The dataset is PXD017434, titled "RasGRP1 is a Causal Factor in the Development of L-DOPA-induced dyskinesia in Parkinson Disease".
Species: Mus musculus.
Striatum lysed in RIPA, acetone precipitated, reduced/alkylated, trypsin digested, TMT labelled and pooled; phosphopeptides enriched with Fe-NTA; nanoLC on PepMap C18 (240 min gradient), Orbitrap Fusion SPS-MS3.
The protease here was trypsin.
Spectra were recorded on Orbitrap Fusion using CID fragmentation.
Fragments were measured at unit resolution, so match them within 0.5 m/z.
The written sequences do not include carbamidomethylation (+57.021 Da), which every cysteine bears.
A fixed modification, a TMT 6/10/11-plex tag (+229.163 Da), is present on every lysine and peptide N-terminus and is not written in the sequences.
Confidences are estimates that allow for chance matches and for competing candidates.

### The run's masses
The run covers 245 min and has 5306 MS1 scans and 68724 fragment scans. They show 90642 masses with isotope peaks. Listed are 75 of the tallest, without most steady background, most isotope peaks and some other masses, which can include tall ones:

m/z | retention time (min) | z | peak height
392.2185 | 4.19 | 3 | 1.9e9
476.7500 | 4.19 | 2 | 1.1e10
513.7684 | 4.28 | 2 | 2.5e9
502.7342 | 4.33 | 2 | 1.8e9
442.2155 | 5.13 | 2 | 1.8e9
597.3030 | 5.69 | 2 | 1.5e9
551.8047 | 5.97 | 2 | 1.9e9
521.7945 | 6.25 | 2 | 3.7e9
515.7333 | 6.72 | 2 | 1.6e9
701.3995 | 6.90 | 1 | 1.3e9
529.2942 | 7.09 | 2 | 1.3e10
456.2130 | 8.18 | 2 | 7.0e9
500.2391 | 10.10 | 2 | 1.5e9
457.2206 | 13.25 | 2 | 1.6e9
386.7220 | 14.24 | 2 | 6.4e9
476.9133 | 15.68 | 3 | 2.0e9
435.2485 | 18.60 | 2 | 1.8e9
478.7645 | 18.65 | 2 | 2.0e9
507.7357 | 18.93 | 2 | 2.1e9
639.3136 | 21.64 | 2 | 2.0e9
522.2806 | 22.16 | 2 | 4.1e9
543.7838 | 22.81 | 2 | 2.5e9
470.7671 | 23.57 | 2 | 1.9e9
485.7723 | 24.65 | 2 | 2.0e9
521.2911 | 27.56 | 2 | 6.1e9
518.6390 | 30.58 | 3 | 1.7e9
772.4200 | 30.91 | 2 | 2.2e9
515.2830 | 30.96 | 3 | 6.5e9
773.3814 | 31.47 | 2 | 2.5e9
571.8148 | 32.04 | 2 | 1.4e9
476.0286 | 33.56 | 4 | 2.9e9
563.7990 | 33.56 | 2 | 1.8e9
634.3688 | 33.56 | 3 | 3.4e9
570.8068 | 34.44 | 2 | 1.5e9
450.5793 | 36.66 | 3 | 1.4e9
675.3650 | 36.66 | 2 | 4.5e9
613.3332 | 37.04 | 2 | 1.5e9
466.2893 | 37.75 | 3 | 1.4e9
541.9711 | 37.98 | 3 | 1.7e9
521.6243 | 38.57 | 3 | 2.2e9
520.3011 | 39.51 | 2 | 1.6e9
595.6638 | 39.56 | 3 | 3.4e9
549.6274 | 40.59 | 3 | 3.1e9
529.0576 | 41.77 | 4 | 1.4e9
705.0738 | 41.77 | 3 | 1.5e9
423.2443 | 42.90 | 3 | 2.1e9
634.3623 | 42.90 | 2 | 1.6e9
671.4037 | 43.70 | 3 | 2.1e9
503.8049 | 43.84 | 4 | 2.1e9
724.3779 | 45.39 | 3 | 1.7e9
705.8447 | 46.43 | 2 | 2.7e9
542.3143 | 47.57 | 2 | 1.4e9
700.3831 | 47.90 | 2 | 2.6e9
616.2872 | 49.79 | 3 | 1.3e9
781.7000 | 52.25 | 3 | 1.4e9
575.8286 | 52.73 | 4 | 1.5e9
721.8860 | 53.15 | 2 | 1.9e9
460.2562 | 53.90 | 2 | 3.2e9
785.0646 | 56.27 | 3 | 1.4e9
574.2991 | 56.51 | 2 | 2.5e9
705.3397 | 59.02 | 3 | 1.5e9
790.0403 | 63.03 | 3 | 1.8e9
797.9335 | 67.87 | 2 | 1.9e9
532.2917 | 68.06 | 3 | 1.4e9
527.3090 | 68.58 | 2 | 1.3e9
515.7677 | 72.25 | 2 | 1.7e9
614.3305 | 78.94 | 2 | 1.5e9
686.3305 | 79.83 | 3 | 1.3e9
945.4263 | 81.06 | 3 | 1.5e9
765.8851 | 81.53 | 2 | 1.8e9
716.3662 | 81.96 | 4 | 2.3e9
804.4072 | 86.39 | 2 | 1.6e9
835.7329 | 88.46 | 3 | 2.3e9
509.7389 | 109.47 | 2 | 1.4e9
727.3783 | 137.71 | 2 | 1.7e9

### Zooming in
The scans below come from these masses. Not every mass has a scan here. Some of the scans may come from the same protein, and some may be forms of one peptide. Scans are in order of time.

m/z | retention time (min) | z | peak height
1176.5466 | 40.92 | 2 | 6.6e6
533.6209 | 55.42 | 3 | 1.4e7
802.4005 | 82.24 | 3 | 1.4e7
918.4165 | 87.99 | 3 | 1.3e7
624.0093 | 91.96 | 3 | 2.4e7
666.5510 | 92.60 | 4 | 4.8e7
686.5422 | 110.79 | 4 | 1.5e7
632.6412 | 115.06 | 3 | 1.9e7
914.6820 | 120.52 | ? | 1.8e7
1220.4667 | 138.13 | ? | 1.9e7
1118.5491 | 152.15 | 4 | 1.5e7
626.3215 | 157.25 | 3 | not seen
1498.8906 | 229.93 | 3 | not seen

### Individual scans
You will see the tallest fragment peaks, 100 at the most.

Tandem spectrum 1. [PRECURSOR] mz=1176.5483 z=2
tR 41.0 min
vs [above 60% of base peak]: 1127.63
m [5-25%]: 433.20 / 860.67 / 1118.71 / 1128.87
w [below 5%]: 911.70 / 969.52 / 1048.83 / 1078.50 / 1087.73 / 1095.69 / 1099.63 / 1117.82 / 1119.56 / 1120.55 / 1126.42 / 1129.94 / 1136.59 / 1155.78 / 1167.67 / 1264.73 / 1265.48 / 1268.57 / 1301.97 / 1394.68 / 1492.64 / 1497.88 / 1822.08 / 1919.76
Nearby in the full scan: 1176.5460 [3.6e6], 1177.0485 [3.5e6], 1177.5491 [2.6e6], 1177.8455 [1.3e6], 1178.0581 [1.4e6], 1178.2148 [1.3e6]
Ion assignments: 433.20 -> y2 +GK, 860.67 -> y6, 1268.57 -> b9, 1492.64 -> b11 +SH, 1919.76 -> b15, 1099.63 -> b8-H3PO4, 1394.68 -> b11-H3PO4, 1127.63 -> parent-H3PO4++
Possible identities:
1) S(+79.97)NSQENVEASHPSQDGK (50%)
2) SNS(+79.97)QENVEASHPSQDGK (40%)
Source protein: Amyloid-beta A4 precursor protein-binding family A member 1 (Apba1, B2RUJ5)

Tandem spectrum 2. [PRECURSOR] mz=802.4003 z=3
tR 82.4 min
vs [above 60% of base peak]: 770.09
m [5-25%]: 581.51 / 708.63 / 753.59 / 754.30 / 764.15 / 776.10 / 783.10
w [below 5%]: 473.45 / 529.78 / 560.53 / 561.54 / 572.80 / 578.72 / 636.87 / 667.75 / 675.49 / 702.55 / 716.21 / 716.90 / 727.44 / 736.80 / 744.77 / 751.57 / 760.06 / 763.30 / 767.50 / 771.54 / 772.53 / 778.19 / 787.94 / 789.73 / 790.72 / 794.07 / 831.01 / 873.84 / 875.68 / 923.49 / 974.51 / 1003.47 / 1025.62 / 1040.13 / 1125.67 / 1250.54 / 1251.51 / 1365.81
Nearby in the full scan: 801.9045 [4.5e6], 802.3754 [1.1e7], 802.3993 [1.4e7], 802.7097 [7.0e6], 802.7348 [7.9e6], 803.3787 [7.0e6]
Ion assignments: 581.51 -> y6++, 770.09 -> parent-H3PO4+++
Possible identities:
1) CGETVES(+79.97)GDEKDLAK (75%)
2) CGET(+79.97)VESGDEKDLAK (15%)
Source protein: Lariat debranching enzyme (Dbr1, Q923B1)

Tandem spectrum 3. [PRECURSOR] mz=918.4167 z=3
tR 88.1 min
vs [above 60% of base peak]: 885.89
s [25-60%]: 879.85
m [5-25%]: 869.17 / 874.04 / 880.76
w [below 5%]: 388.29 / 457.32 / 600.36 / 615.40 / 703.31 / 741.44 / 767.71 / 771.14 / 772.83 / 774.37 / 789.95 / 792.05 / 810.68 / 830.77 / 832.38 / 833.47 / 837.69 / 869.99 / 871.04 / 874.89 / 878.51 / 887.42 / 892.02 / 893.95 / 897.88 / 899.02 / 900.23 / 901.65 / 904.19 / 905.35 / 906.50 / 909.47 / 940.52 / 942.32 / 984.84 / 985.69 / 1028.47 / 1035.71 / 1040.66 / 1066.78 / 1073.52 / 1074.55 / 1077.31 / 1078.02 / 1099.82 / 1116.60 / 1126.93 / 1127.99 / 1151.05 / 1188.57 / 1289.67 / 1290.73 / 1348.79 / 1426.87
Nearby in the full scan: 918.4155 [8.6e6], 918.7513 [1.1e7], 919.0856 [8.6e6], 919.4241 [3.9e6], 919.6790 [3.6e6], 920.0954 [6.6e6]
Ion assignments: 600.36 -> y6, 1073.52 -> y11, 1289.67 -> y13 +TD, 771.14 -> y15++ +NH, 984.84 -> y19++, 615.40 -> b10-H3PO4++, 792.05 -> b13-H3PO4++, 885.89 -> parent-H3PO4+++, 1074.55 -> y11 isotope, 1290.73 -> y13 isotope
Possible identities:
1) S(+79.97)ASTESGFHNHTDTAEGDVLAAAR (45%)
2) SAS(+79.97)TESGFHNHTDTAEGDVLAAAR (40%)
3) SAST(+79.97)ESGFHNHTDTAEGDVLAAAR (5%)
Source protein: Amyloid-beta A4 precursor protein-binding family A member 1 (Apba1, B2RUJ5)

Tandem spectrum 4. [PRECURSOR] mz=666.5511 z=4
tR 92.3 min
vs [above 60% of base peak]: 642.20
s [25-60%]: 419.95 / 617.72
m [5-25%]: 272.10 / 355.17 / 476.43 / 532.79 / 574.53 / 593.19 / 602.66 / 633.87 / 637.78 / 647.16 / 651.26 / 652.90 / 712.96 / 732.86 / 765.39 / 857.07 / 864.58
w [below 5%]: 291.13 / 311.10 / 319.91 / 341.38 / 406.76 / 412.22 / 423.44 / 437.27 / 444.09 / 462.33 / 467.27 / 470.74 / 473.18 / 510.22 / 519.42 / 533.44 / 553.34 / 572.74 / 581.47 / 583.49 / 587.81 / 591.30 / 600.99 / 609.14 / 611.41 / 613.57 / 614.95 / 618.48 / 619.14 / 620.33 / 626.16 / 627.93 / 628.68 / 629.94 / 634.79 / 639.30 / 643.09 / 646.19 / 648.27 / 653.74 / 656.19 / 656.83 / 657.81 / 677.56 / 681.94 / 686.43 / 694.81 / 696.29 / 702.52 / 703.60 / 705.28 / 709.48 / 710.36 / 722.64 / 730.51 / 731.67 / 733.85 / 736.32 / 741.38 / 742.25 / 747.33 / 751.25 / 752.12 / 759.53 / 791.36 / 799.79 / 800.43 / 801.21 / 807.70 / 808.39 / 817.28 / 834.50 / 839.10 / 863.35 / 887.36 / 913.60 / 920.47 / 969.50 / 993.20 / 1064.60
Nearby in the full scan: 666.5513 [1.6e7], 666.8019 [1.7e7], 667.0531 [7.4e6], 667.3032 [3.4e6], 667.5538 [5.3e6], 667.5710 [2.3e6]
Ion assignments: 272.10 -> y2 +PR, 863.35 -> y7, 857.07 -> y14++, 581.47 -> b3 +VDH, 709.48 -> b5 +GA, 419.95 -> b6++ +E, 476.43 -> b7++ +I, 532.79 -> b8++ +I, 412.22 -> y4-H3PO4, 591.30 -> y5-H2O, 593.19 -> y10-H3PO4++, 642.20 -> parent-H3PO4++++
Possible identities:
1) VDHGAEIITQSPS(+79.97)RS(+79.97)SVAS(+79.97)PR (30%)
2) VDHGAEIITQS(+79.97)PSRS(+79.97)SVAS(+79.97)PR (30%)
3) VDHGAEIITQSPS(+79.97)RSS(+79.97)VAS(+79.97)PR (15%)
4) VDHGAEIITQS(+79.97)PSRSS(+79.97)VAS(+79.97)PR (10%)
Source protein: Microtubule-associated protein 2 (Map2, P20357)

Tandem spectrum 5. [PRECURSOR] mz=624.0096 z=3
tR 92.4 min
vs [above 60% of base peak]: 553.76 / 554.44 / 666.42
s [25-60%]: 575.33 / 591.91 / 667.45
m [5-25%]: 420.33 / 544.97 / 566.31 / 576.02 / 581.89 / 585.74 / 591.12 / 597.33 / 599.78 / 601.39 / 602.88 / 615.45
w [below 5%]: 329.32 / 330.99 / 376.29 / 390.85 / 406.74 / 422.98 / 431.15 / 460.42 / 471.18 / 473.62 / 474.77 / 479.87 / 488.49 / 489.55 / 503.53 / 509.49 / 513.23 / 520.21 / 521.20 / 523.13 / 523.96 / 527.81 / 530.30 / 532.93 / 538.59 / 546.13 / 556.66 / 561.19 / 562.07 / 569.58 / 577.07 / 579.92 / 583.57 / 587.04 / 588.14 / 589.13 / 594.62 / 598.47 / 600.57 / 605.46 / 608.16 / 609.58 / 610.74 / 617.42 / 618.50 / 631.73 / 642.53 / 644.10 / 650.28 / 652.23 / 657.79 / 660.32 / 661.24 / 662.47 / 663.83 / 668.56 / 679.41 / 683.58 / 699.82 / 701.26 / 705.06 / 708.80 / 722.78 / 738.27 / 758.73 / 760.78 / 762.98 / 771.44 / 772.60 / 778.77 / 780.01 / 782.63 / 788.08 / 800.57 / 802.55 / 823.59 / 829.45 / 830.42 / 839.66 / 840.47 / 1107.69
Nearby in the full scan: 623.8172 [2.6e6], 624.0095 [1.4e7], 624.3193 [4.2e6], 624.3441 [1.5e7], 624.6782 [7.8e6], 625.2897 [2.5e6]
Ion assignments: 666.42 -> y6, 771.44 -> y14++, 329.32 -> b1 +V, 420.33 -> b6++, 553.76 -> b9-H3PO4++, 585.74 -> y10-NH3++ or y10-H2O++, 667.45 -> y6 isotope
Possible identities:
1) VPGSLRPST(+79.97)PPPLSR (85%)
2) VPGSLRPS(+79.97)TPPPLSR (5%)
Source protein: Isoform 3 of Triple functional domain protein (Trio, Q0KL02-3) (or a close relative)

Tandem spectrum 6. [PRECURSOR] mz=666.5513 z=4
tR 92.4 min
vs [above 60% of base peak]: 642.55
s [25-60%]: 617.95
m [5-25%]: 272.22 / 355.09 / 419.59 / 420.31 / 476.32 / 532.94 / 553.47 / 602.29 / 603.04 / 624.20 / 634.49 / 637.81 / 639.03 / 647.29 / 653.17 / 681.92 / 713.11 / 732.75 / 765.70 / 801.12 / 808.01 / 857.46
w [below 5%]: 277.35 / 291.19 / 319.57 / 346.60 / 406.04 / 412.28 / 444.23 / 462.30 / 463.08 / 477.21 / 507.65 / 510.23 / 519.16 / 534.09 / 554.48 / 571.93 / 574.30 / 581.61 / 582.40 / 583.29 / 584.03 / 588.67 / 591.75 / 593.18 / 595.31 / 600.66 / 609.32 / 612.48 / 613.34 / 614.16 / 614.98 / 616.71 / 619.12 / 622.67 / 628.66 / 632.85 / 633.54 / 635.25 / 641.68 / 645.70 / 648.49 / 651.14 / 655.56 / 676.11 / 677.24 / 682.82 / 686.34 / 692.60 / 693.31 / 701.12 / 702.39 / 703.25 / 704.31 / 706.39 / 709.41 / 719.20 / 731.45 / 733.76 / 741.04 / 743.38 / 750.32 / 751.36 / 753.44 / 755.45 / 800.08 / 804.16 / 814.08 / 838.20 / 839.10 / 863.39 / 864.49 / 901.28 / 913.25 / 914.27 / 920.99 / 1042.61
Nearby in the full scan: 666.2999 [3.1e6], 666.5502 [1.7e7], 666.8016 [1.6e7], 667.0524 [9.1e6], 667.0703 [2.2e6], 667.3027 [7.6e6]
Ion assignments: 272.22 -> y2 +PR, 609.32 -> y5 +VAS(+79.97), 602.29 -> y10++, 444.23 -> b2 +VD, 709.41 -> b5 +HGA, 355.09 -> b5++, 419.59 -> b6++ +E, 476.32 -> b7++ +I, 532.94 -> b8++ +I, 647.29 -> b10++ +TQ, 412.28 -> y4-H3PO4, 751.36 -> y13-H3PO4++, 808.01 -> y14-H3PO4++, 864.49 -> y15-H3PO4++, 681.92 -> b11-H3PO4++, 653.17 -> b16-H3PO4+++, 765.70 -> b19-H3PO4+++, 642.55 -> parent-H3PO4++++
Possible identities:
1) VDHGAEIITQS(+79.97)PSRS(+79.97)SVAS(+79.97)PR (40%)
2) VDHGAEIITQS(+79.97)PSRSS(+79.97)VAS(+79.97)PR (35%)
3) VDHGAEIITQS(+79.97)PS(+79.97)RSSVAS(+79.97)PR (10%)
Source protein: Microtubule-associated protein 2 (Map2, P20357)

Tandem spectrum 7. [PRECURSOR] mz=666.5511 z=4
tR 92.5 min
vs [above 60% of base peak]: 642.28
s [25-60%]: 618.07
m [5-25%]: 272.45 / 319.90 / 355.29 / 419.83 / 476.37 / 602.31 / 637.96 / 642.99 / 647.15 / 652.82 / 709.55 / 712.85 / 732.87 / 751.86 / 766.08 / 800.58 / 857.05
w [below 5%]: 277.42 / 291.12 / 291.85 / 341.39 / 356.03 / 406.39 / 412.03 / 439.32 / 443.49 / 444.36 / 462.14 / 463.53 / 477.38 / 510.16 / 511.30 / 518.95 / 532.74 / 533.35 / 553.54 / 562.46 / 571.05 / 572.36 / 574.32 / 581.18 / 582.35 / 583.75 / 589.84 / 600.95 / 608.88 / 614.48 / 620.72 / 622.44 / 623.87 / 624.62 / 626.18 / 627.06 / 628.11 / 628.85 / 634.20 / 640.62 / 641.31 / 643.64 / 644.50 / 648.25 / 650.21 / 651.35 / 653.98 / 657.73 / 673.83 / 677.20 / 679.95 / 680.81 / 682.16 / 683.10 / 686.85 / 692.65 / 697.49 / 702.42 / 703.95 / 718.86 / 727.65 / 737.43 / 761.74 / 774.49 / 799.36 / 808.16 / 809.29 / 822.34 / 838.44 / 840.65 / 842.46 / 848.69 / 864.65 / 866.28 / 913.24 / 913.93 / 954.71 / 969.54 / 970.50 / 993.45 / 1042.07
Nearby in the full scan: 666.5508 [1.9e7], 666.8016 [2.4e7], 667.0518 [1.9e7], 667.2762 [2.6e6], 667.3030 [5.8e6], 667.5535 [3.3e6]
Ion assignments: 272.45 -> y2 +PR, 510.16 -> y4 +AS(+79.97), 602.31 -> y10++, 444.36 -> b2 +VD, 709.55 -> b5 +HGA, 419.83 -> b6++ +E, 476.37 -> b7++ +I, 647.15 -> b10++ +ITQ, 341.39 -> y3-H3PO4, 682.16 -> b11-H3PO4++, 712.85 -> b17-H2O+++, 642.28 -> parent-H3PO4++++
Possible identities:
1) VDHGAEIITQS(+79.97)PS(+79.97)RSSVAS(+79.97)PR (30%)
2) VDHGAEIITQS(+79.97)PSRS(+79.97)SVAS(+79.97)PR (25%)
3) VDHGAEIITQS(+79.97)PSRSS(+79.97)VAS(+79.97)PR (20%)
4) VDHGAEIITQSPSRS(+79.97)S(+79.97)VAS(+79.97)PR (5%)
Source protein: Microtubule-associated protein 2 (Map2, P20357), if the peptide is right

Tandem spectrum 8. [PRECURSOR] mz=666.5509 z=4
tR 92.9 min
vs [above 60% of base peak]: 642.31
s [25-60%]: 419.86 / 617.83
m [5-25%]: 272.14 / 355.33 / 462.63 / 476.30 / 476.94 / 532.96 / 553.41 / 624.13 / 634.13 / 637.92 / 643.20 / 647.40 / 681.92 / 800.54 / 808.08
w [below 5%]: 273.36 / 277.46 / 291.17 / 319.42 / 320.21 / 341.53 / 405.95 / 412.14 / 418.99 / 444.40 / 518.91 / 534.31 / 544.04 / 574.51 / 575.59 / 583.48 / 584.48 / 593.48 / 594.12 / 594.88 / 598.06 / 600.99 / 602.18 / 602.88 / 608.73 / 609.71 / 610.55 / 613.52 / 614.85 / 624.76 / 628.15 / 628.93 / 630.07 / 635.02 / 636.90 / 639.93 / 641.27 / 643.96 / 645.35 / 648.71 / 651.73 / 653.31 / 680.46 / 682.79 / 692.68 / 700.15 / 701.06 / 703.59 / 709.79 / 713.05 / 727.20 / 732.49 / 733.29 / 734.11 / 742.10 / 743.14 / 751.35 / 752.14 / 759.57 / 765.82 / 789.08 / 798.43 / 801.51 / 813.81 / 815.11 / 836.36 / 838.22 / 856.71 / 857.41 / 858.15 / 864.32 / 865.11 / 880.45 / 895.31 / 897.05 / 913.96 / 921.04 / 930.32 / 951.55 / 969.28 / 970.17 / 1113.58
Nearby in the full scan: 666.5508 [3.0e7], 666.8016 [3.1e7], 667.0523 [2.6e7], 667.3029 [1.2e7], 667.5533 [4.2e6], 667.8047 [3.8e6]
Ion assignments: 272.14 -> y2 +PR, 800.54 -> y13++, 444.40 -> b2 +VD, 355.33 -> b5++ +HGA, 419.86 -> b6++ +E, 476.30 -> b7++ +I, 532.96 -> b8++ +I, 647.40 -> b10++ +TQ, 412.14 -> y4-H3PO4, 636.90 -> y11-H3PO4++, 751.35 -> y13-H3PO4++, 808.08 -> y14-H3PO4++, 681.92 -> b11-H3PO4++, 642.31 -> parent-H3PO4++++
Possible identities:
1) VDHGAEIITQS(+79.97)PSRS(+79.97)SVAS(+79.97)PR (30%)
2) VDHGAEIITQS(+79.97)PS(+79.97)RSSVAS(+79.97)PR (30%)
3) VDHGAEIITQS(+79.97)PSRSS(+79.97)VAS(+79.97)PR (25%)
Source protein: Microtubule-associated protein 2 (Map2, P20357)

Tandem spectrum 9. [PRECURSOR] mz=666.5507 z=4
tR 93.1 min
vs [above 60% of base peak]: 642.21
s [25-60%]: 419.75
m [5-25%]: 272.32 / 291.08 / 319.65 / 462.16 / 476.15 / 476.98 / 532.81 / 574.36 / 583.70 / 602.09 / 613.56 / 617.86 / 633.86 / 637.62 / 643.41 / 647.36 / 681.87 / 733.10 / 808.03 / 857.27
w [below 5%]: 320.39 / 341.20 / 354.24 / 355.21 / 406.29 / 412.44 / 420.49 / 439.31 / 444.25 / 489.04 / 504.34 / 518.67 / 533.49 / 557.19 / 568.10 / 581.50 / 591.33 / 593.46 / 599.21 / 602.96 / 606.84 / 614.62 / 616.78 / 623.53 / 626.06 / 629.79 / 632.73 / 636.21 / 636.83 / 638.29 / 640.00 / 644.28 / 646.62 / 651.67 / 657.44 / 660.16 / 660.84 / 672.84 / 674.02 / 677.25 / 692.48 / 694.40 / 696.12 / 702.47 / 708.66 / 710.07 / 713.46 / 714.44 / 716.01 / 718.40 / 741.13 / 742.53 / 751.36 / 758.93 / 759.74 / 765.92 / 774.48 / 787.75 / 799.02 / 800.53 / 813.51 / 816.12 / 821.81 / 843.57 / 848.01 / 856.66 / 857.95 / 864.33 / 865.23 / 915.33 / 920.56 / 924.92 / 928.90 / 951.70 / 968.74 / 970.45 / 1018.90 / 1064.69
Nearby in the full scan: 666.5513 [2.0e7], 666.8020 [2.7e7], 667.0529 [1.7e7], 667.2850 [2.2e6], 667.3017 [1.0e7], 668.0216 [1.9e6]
Ion assignments: 272.32 -> y2 +PR, 439.31 -> y3 +S(+79.97), 602.09 -> y10++, 444.25 -> b2 +VD, 419.75 -> b6++, 476.15 -> b7++ +I, 532.81 -> b8++ +I, 341.20 -> y3-H3PO4, 681.87 -> b11-H3PO4++, 642.21 -> parent-H3PO4++++
Possible identities:
1) VDHGAEIITQS(+79.97)PS(+79.97)RSSVAS(+79.97)PR (25%)
2) VDHGAEIITQS(+79.97)PSRS(+79.97)SVAS(+79.97)PR (25%)
3) VDHGAEIITQS(+79.97)PSRSS(+79.97)VAS(+79.97)PR (15%)
4) VDHGAEIITQSPSRS(+79.97)S(+79.97)VAS(+79.97)PR (5%)
Source protein: Microtubule-associated protein 2 (Map2, P20357), if the peptide is right

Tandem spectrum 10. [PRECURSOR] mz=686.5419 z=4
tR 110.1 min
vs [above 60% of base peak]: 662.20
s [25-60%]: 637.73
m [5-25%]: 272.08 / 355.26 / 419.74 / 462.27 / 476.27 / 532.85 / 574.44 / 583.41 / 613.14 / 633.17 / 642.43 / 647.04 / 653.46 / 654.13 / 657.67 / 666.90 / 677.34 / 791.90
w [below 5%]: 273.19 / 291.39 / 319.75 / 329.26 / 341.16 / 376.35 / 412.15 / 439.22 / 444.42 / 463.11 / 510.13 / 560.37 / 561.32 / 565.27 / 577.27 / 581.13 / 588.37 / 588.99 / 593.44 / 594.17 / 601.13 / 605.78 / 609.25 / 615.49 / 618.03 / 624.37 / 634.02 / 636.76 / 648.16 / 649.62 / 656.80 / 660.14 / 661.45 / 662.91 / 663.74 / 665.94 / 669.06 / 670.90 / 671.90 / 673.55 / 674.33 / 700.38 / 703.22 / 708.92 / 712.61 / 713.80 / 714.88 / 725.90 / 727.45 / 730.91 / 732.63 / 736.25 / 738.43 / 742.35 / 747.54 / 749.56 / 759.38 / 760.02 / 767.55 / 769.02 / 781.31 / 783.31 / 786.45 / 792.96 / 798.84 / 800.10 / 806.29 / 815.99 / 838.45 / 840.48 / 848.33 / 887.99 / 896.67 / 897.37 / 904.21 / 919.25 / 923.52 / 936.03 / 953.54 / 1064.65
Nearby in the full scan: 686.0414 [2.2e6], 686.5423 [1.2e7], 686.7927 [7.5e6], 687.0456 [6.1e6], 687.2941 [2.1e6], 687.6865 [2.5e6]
Ion assignments: 272.08 -> y2 +PR, 439.22 -> y3 +S(+79.97), 642.43 -> y10++, 840.48 -> y13++ +TQS(+79.97), 838.45 -> b6, 419.74 -> b6++, 476.27 -> b7++ +I, 341.16 -> y3-H3PO4, 412.15 -> y4-H3PO4, 662.20 -> parent-H3PO4++++
Possible identities:
1) VDHGAEIITQS(+79.97)PSRS(+79.97)S(+79.97)VAS(+79.97)PR (25%)
2) VDHGAEIITQS(+79.97)PS(+79.97)RSS(+79.97)VAS(+79.97)PR (25%)
3) VDHGAEIITQS(+79.97)PS(+79.97)RS(+79.97)SVAS(+79.97)PR (25%)
4) VDHGAEIIT(+79.97)QS(+79.97)PS(+79.97)RSSVAS(+79.97)PR (5%)
Source protein: Microtubule-associated protein 2 (Map2, P20357), if the peptide is right

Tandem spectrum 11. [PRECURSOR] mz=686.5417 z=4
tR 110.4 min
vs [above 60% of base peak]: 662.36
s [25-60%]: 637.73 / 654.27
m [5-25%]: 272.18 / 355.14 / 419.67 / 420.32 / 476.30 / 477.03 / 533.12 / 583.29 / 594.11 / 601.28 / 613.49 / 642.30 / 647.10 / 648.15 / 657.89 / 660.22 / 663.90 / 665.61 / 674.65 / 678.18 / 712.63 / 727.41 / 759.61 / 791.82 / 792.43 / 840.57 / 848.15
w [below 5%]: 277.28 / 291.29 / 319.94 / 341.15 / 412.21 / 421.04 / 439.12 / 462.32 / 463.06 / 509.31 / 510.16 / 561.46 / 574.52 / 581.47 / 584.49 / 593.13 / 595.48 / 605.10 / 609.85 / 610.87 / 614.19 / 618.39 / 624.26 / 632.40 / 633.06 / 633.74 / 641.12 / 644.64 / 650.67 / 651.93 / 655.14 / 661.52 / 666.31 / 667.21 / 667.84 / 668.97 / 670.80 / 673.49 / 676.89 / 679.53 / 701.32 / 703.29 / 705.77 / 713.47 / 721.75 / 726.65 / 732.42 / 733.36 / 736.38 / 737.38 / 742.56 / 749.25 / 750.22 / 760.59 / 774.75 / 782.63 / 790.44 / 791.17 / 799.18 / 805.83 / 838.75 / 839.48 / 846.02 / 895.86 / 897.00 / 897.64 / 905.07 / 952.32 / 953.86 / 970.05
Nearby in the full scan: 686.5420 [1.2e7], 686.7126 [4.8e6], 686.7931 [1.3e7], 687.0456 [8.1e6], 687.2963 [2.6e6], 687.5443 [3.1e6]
Ion assignments: 272.18 -> y2 +PR, 439.12 -> y3 +S(+79.97), 510.16 -> y4 +A, 642.30 -> y10++, 581.47 -> b3 +VDH, 419.67 -> b6++ +GAE, 476.30 -> b7++ +I, 533.12 -> b8++ +I, 583.29 -> b9++ +T, 647.10 -> b10++ +Q, 341.15 -> y3-H3PO4, 412.21 -> y4-H3PO4, 662.36 -> parent-H3PO4++++
Possible identities:
1) VDHGAEIITQS(+79.97)PSRS(+79.97)S(+79.97)VAS(+79.97)PR (35%)
2) VDHGAEIITQS(+79.97)PS(+79.97)RS(+79.97)SVAS(+79.97)PR (30%)
3) VDHGAEIITQS(+79.97)PS(+79.97)RSS(+79.97)VAS(+79.97)PR (30%)
Source protein: Microtubule-associated protein 2 (Map2, P20357)

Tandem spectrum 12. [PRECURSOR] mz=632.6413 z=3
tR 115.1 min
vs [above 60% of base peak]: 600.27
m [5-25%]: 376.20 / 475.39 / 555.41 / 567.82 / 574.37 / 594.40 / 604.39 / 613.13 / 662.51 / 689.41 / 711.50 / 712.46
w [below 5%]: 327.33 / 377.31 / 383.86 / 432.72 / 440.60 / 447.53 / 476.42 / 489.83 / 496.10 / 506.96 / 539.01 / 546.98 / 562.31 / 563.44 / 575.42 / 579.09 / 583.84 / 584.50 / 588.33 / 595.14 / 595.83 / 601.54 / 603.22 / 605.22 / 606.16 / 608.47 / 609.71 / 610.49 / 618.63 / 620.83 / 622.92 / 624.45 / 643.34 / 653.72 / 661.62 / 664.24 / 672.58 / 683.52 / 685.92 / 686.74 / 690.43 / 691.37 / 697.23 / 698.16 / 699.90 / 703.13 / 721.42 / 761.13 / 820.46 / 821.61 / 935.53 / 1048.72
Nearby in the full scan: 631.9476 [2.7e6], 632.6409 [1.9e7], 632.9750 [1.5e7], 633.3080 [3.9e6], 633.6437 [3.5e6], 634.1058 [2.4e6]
Ion assignments: 475.39 -> y2 +VK, 574.37 -> y3 +V, 689.41 -> y4 +D, 820.46 -> y5 +M, 604.39 -> b7++, 711.50 -> b9++ +DV, 489.83 -> b6-H3PO4++, 555.41 -> b7-H3PO4++, 662.51 -> b9-H3PO4++, 600.27 -> parent-H3PO4+++, 476.42 -> y2 isotope, 575.42 -> y3 isotope, 690.43 -> y4 isotope, 821.61 -> y5 isotope
Possible identities:
1) S(+79.97)RES(+79.97)LNMDVVK (99%)
Source protein: Kinesin light chain 1 (Klc1, O88447)

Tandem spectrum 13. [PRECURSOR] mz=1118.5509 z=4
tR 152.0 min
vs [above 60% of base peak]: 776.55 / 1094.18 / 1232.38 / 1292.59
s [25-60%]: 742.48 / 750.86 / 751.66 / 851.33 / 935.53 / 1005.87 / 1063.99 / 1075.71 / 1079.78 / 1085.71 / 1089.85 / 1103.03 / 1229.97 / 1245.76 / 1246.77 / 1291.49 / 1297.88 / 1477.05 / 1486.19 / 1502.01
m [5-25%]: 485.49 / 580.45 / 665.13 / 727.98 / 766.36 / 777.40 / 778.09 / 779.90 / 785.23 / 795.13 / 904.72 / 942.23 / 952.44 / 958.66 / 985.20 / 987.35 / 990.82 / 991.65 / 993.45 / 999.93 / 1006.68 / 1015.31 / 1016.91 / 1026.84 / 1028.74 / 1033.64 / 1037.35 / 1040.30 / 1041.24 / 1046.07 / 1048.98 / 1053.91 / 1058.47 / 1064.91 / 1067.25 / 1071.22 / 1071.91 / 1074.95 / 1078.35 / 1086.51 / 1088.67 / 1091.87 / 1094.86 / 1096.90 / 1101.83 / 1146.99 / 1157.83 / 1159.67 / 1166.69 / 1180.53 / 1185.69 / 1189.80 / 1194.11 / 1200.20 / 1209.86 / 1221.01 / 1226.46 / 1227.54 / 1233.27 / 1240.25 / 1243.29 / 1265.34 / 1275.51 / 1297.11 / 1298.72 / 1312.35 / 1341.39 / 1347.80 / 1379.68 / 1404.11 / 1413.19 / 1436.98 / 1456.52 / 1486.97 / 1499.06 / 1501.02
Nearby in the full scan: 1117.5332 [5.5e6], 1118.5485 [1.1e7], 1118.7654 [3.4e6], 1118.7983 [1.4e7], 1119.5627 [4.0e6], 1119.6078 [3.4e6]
Ion assignments: 580.45 -> y3 +FGK, 776.55 -> y5 +PV, 904.72 -> y6 +Q, 1033.64 -> y7 +E, 1245.76 -> y9 +PD, 1063.99 -> y19++, 1486.19 -> b23++, 991.65 -> b14-H3PO4++, 1436.98 -> b23-H3PO4++, 1232.38 -> b30+++ or b31-H3PO4+++, 1094.18 -> parent-H3PO4++++, 777.40 -> y5 isotope, 1246.77 -> y9 isotope
Possible identities:
1) EGS(+79.97)PLKEESLAREDS(+79.97)PLGSPGSQPGTPDEQPVFGK at M+1 (30%)
2) EGS(+79.97)PLKEESLAREDSPLGS(+79.97)PGSQPGTPDEQPVFGK at M+1 (20%)
3) EGSPLKEESLAREDS(+79.97)PLGS(+79.97)PGSQPGTPDEQPVFGK at M+1 (10%)
4) EGS(+79.97)PLKEES(+79.97)LAREDSPLGSPGSQPGTPDEQPVFGK at M+1 (5%)
Source protein: Ermin (Ermn, Q5EBJ4), if the peptide is right

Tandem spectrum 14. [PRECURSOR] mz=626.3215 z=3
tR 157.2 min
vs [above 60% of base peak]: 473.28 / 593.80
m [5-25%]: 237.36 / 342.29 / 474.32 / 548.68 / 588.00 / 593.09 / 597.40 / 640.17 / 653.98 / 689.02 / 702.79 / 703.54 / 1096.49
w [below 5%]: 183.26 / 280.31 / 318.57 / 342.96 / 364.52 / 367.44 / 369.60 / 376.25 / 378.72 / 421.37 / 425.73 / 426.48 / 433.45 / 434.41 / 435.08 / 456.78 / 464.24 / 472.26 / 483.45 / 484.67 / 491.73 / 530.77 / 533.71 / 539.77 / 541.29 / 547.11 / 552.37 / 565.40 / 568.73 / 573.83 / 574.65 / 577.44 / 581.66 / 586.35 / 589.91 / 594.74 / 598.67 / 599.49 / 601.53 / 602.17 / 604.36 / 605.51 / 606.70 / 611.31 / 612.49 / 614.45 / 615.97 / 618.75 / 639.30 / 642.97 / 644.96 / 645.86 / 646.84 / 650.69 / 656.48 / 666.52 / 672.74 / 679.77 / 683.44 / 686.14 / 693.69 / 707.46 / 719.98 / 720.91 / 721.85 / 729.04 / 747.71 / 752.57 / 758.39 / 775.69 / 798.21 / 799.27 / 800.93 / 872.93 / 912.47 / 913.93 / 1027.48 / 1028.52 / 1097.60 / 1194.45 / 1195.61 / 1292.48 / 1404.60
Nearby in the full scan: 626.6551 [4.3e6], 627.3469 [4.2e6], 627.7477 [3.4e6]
Ion assignments: 376.25 -> y1 +K, 473.28 -> y2 +P, 237.36 -> y2++, 586.35 -> y3 +L, 342.29 -> y4++ +P, 425.73 -> y5++ +S(+79.97), 483.45 -> y6++ +D, 707.46 -> y10++, 799.27 -> b5, 912.47 -> b6 +L, 456.78 -> b6++, 1027.48 -> b7 +D, 530.77 -> y7-H2O++, 1096.49 -> b8-H3PO4, 653.98 -> b10-H3PO4++, 597.40 -> y8++ or b9-H3PO4++, 702.79 -> b10++ or b11-H3PO4++, 593.80 -> parent-H3PO4+++, 474.32 -> y2 isotope, 1028.52 -> b7 isotope, 1097.60 -> b8-H3PO4 isotope
Possible identities:
1) SFYGDLDS(+79.97)PLPK (99%)
Source protein: Microtubule cross-linking factor 3 (Mtcl3, Q6NZL0)

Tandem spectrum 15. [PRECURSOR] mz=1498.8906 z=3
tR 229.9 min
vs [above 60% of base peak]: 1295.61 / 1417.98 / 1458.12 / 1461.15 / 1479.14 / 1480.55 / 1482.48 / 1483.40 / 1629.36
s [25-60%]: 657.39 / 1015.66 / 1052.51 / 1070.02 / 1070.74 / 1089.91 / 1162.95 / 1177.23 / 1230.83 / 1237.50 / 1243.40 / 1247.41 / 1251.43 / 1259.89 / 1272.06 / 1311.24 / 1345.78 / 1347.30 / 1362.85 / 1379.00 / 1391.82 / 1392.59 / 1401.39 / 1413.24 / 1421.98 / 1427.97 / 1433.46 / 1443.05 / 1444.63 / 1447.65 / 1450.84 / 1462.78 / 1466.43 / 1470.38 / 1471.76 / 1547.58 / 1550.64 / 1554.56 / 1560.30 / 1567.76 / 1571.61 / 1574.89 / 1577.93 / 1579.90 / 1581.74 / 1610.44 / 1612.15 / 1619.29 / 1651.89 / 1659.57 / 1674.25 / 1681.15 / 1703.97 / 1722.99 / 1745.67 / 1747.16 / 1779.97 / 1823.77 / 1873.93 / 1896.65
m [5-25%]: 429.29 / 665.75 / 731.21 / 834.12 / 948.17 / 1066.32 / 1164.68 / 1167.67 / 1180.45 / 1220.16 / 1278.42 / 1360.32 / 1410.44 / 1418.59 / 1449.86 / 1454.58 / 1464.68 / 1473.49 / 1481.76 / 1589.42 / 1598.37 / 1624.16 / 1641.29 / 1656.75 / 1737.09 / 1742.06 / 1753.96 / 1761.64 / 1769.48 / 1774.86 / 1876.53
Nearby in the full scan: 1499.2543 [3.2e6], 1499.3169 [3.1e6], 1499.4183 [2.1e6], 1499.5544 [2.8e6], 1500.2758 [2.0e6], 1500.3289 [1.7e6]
Ion assignments: no assignments
Possible identities: no reliable match

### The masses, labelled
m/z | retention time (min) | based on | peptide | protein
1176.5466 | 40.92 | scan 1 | S(+79.97)NSQENVEASHPSQDGK (site uncertain) | Apba1
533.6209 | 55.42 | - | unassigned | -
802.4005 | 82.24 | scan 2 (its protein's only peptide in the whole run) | CGETVES(+79.97)GDEKDLAK (site uncertain) | Dbr1 (rests on one peptide)
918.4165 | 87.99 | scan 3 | S(+79.97)ASTESGFHNHTDTAEGDVLAAAR (site uncertain) | Apba1
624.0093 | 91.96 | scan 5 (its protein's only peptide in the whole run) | VPGSLRPST(+79.97)PPPLSR (site uncertain) | Trio (or a close relative) (rests on one peptide)
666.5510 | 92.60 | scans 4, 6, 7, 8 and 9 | VDHGAEIITQS(+79.97)PSRS(+79.97)SVAS(+79.97)PR (site uncertain) | Map2
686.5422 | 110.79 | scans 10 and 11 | VDHGAEIITQS(+79.97)PSRS(+79.97)S(+79.97)VAS(+79.97)PR (site uncertain) | Map2
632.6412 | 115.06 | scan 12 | S(+79.97)RES(+79.97)LNMDVVK | Klc1
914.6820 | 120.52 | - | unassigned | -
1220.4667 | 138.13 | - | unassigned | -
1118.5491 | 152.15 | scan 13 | EGS(+79.97)PLKEESLAREDS(+79.97)PLGSPGSQPGTPDEQPVFGK at M+1 (only a guess) | Ermn, if the peptide is right
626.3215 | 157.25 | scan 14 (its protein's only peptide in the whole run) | SFYGDLDS(+79.97)PLPK | Mtcl3 (rests on one peptide)
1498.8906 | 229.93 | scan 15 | unassigned | -

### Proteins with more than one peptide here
- Scans 1 and 3: 2 peptides of Amyloid-beta A4 precursor protein-binding family A member 1 (Apba1, B2RUJ5). These scans cover residues 82-105 and 571-587 of its 842 residues.